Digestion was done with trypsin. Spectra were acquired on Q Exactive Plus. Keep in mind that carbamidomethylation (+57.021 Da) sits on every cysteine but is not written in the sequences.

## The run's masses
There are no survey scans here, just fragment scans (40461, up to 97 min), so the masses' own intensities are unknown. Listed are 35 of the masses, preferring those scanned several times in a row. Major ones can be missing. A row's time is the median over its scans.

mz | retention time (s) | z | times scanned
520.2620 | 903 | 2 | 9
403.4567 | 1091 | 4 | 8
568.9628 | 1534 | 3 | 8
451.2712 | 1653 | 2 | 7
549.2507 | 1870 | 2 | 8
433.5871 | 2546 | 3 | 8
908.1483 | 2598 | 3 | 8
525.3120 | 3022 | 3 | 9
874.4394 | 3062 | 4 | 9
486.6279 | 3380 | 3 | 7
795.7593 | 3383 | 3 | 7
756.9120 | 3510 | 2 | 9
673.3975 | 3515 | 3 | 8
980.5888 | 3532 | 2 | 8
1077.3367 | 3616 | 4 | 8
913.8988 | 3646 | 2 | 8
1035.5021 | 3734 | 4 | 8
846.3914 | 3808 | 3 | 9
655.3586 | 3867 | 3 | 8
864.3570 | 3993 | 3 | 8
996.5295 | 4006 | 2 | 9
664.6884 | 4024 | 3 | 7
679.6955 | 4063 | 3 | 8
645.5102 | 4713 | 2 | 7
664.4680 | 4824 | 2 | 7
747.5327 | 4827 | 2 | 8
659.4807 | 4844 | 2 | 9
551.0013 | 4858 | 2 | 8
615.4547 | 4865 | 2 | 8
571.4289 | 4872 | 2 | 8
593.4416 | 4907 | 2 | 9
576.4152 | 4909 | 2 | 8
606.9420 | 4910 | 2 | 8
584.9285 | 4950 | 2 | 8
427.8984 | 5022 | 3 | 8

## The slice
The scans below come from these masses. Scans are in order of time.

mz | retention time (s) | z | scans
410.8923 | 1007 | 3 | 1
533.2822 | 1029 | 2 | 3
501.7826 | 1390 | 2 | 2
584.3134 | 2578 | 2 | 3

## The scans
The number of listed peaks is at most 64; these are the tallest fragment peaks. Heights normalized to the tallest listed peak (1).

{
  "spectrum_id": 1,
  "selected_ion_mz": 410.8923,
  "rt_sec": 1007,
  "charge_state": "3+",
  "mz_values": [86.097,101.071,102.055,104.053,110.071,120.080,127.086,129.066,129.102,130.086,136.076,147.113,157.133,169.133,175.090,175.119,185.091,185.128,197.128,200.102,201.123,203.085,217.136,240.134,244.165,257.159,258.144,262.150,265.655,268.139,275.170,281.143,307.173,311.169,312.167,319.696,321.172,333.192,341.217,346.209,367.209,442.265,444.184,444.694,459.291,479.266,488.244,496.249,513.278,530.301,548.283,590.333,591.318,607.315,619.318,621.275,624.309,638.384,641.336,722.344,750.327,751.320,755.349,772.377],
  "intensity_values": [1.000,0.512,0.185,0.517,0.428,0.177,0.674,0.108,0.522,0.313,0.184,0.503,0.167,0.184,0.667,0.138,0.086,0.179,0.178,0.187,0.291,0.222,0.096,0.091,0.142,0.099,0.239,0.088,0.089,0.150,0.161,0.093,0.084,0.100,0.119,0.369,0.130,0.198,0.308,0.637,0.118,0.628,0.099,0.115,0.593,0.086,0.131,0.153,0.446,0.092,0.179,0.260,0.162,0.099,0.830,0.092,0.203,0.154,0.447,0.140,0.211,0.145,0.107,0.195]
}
Ranked matches:
- QRIDQMIAQK	confident
Peak identities:
86.097,Imm-L/I
101.071,a1
104.053,Imm-M
129.102,y1-18
130.086,y1-17
147.113,y1
157.133,int IA-28
185.128,int IA
200.102,int AQ
257.159,y2-18
258.144,y2-17
268.139,b2-17
275.170,y2
312.167,b5-18(2+)
321.172,b5(2+)
346.209,y3
442.265,y4-17
459.291,y4
496.249,b4-17
513.278,b4
590.333,y5
624.309,b5-17
641.336,b5
755.349,b6-17
772.377,b6

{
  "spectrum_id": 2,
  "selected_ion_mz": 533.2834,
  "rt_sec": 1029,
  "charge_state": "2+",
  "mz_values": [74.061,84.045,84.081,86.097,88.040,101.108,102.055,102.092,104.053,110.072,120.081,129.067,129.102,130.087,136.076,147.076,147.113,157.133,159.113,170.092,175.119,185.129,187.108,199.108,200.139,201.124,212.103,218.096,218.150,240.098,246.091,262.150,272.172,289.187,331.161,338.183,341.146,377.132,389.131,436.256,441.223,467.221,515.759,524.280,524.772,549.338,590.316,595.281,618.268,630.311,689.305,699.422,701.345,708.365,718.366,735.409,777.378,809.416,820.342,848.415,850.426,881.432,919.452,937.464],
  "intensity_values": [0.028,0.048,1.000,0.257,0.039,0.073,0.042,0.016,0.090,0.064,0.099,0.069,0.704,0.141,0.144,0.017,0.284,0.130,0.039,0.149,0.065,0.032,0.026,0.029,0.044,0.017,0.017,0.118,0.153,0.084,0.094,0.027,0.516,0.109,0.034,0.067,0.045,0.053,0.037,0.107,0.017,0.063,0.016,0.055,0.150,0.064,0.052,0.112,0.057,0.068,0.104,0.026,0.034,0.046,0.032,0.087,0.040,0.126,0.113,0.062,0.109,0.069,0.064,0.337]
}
Ranked matches:
- KSDGEIFAAK	confident
Peak identities:
84.045,Imm-E-18
84.081,Imm-K-17
86.097,Imm-L/I
88.040,Imm-D
101.108,a1
102.055,Imm-E
120.081,Imm-F
129.102,y1-18
130.087,y1-17
147.113,y1
199.108,b2-17
200.139,y2-18
201.124,y2-17
218.150,y2
289.187,y3
331.161,b3
389.131,int SDGE
436.256,y4
524.280,precursor-18(2+)
524.772,precursor-17(2+)
549.338,y5
630.311,b6
735.409,y7
777.378,b7
848.415,b8
850.426,y8
919.452,b9
937.464,y9
Probable co-eluting peptide: NMMAACDPR, 2+, precursor 533.22. Ions: y1 175.119, b2 246.091, y2 272.172, b3 377.132, y5 618.268, y6 689.305, y7 820.342

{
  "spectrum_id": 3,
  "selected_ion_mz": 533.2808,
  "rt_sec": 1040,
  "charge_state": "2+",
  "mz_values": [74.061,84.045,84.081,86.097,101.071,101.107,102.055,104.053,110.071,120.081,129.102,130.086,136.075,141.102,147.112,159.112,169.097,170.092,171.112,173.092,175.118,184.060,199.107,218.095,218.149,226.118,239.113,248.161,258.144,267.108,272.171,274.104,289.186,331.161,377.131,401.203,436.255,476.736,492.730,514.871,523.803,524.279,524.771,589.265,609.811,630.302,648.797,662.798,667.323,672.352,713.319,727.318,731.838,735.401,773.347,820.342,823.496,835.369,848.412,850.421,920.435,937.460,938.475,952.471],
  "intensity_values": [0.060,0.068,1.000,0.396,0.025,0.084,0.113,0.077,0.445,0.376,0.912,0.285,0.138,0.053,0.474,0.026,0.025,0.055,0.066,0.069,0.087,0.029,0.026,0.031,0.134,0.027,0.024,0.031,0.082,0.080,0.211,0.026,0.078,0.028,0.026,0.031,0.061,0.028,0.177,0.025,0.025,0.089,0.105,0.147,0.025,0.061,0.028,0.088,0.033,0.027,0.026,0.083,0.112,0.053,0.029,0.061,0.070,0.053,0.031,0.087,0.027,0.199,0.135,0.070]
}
Same precursor as scan 2 and at about the same time. Shared peaks include that scan's b8, y1, y2, y3, y4, y7, y8 and y9.
Ranked matches:
- KSDGEIFAAK	confident
Peak identities:
84.045,Imm-E-18
84.081,Imm-K-17
86.097,Imm-L/I
101.107,a1
102.055,Imm-E
120.081,Imm-F
129.102,y1-18
130.086,y1-17
147.112,y1
199.107,b2-17
218.149,y2
289.186,y3
331.161,b3
436.255,y4
524.279,precursor-18(2+)
524.771,precursor-17(2+)
630.302,b6
735.401,y7
848.412,b8
850.421,y8
920.435,y9-17
937.460,y9

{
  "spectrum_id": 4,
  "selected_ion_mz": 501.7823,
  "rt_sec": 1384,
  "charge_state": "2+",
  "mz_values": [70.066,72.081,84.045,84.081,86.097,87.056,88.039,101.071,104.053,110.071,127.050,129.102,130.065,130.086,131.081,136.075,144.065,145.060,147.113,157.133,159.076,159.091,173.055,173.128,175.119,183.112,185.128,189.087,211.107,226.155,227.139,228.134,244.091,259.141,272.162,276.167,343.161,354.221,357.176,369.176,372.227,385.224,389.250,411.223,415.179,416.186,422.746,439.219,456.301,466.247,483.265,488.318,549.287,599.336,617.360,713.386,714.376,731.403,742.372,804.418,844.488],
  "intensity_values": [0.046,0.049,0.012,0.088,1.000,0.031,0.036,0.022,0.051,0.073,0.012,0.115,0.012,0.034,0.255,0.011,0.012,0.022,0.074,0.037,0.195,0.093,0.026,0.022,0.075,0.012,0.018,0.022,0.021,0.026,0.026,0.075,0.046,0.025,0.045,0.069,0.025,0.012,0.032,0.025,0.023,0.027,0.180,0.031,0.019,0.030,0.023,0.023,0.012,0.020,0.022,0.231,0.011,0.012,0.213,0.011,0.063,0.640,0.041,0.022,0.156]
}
Ranked matches:
- SAINEVITR	confident
Peak identities:
72.081,Imm-V
84.045,Imm-E-18
86.097,Imm-L/I
87.056,Imm-N
131.081,a2
157.133,int AI-28
159.076,b2
175.119,y1
185.128,int AI
228.134,int IN
244.091,int NE
259.141,y2-17
272.162,b3
276.167,y2
343.161,int NEV
357.176,int INE
369.176,b4-17
372.227,y3-17
389.250,y3
422.746,y7(2+)
488.318,y4
617.360,y5
713.386,y6-18
714.376,y6-17
731.403,y6
844.488,y7

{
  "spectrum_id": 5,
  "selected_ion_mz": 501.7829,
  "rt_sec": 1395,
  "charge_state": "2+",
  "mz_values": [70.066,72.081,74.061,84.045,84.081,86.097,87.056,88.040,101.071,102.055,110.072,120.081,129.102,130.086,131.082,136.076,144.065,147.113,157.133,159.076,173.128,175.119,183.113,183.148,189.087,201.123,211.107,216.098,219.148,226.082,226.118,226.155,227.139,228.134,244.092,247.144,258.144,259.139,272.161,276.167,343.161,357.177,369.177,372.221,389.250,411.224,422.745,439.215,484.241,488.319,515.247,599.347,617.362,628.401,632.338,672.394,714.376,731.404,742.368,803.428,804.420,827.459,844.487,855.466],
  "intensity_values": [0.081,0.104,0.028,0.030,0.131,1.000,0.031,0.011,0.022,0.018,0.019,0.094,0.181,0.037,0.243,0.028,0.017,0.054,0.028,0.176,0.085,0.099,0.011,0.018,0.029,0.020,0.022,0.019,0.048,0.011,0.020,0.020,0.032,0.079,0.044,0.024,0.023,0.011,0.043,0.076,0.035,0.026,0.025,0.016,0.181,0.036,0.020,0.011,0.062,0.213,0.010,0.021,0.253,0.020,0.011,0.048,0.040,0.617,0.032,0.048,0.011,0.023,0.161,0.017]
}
Same precursor as scan 4 and at about the same time. The peaks in common include that scan's y1, y2, y3, y4, y5, y6, y7 and y7(2+).
Ranked matches:
- SAINEVITR	confident
Peak identities:
72.081,Imm-V
74.061,Imm-T
84.045,Imm-E-18
86.097,Imm-L/I
87.056,Imm-N
102.055,Imm-E
131.082,a2
159.076,b2
175.119,y1
216.098,int NE-28
226.082,int NE-18
228.134,int IN
244.092,int NE
259.139,y2-17
272.161,b3
276.167,y2
343.161,int NEV
357.177,int INE
369.177,b4-17
372.221,y3-17
389.250,y3
422.745,y7(2+)
488.319,y4
515.247,b5
599.347,y5-18
617.362,y5
714.376,y6-17
731.404,y6
827.459,y7-17
844.487,y7

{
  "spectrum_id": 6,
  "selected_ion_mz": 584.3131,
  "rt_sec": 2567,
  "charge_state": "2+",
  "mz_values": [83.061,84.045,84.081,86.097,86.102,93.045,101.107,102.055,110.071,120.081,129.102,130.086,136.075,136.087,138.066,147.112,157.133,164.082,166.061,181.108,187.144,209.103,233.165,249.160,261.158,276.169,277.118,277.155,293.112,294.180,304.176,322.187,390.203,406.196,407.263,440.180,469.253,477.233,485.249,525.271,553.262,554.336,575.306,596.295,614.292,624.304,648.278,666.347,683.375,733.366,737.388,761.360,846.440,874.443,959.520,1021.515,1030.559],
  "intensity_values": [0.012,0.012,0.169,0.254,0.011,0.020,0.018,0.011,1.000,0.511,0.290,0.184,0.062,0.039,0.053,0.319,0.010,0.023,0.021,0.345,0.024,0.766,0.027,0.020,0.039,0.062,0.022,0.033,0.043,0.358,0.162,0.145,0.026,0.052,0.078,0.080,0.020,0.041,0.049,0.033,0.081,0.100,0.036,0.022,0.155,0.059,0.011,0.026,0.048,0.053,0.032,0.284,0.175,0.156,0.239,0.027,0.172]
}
Ranked matches:
- HAIYEFLFK	confident
Peak identities:
84.045,Imm-E-18
84.081,Imm-K-17
86.097,Imm-L/I
101.107,Imm-K
102.055,Imm-E
110.071,Imm-H
120.081,Imm-F
129.102,y1-18
130.086,y1-17
136.075,Imm-Y
147.112,y1
181.108,a2
209.103,b2
233.165,int FL-28
261.158,int FL
276.169,y2-18
277.118,int EF
277.155,y2-17
293.112,int YE
294.180,y2
304.176,b3-18
322.187,b3
390.203,int EFL
406.196,int IYE
407.263,y3
440.180,int YEF
477.233,int AIYE
485.249,b4
553.262,int IYEF
554.336,y4
575.306,precursor-18(2+)
614.292,b5
666.347,y5-17
683.375,y5
733.366,a6
761.360,b6
846.440,y6
874.443,b7
959.520,y7
1021.515,b8
1030.559,y8

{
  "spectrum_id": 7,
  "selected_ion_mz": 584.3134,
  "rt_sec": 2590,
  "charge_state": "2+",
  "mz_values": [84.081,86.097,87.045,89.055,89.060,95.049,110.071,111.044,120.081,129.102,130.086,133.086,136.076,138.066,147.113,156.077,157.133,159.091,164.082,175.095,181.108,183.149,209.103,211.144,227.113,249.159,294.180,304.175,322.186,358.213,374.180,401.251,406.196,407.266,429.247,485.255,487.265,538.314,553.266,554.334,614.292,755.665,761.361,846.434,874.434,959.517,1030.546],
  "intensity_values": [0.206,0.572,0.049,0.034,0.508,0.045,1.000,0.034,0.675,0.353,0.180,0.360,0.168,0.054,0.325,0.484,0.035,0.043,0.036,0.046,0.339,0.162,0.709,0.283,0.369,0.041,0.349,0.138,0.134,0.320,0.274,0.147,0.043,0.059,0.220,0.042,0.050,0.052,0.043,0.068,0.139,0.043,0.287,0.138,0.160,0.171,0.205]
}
Same precursor as scan 6 and at about the same time. Shared peaks include that scan's b7, y1, y2, y3, y4, y6, y7 and y8.
Ranked matches:
- HAIYEFLFK	confident
Peak identities:
84.081,Imm-K-17
86.097,Imm-L/I
110.071,Imm-H
120.081,Imm-F
129.102,y1-18
130.086,y1-17
136.076,Imm-Y
147.113,y1
181.108,a2
209.103,b2
294.180,y2
304.175,b3-18
322.186,b3
406.196,int IYE
407.266,y3
485.255,b4
553.266,int IYEF
554.334,y4
614.292,b5
761.361,b6
846.434,y6
874.434,b7
959.517,y7
1030.546,y8

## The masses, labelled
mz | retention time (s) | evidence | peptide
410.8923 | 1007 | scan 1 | QRIDQMIAQK
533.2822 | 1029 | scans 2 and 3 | KSDGEIFAAK
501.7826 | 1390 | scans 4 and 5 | SAINEVITR
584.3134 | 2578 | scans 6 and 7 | HAIYEFLFK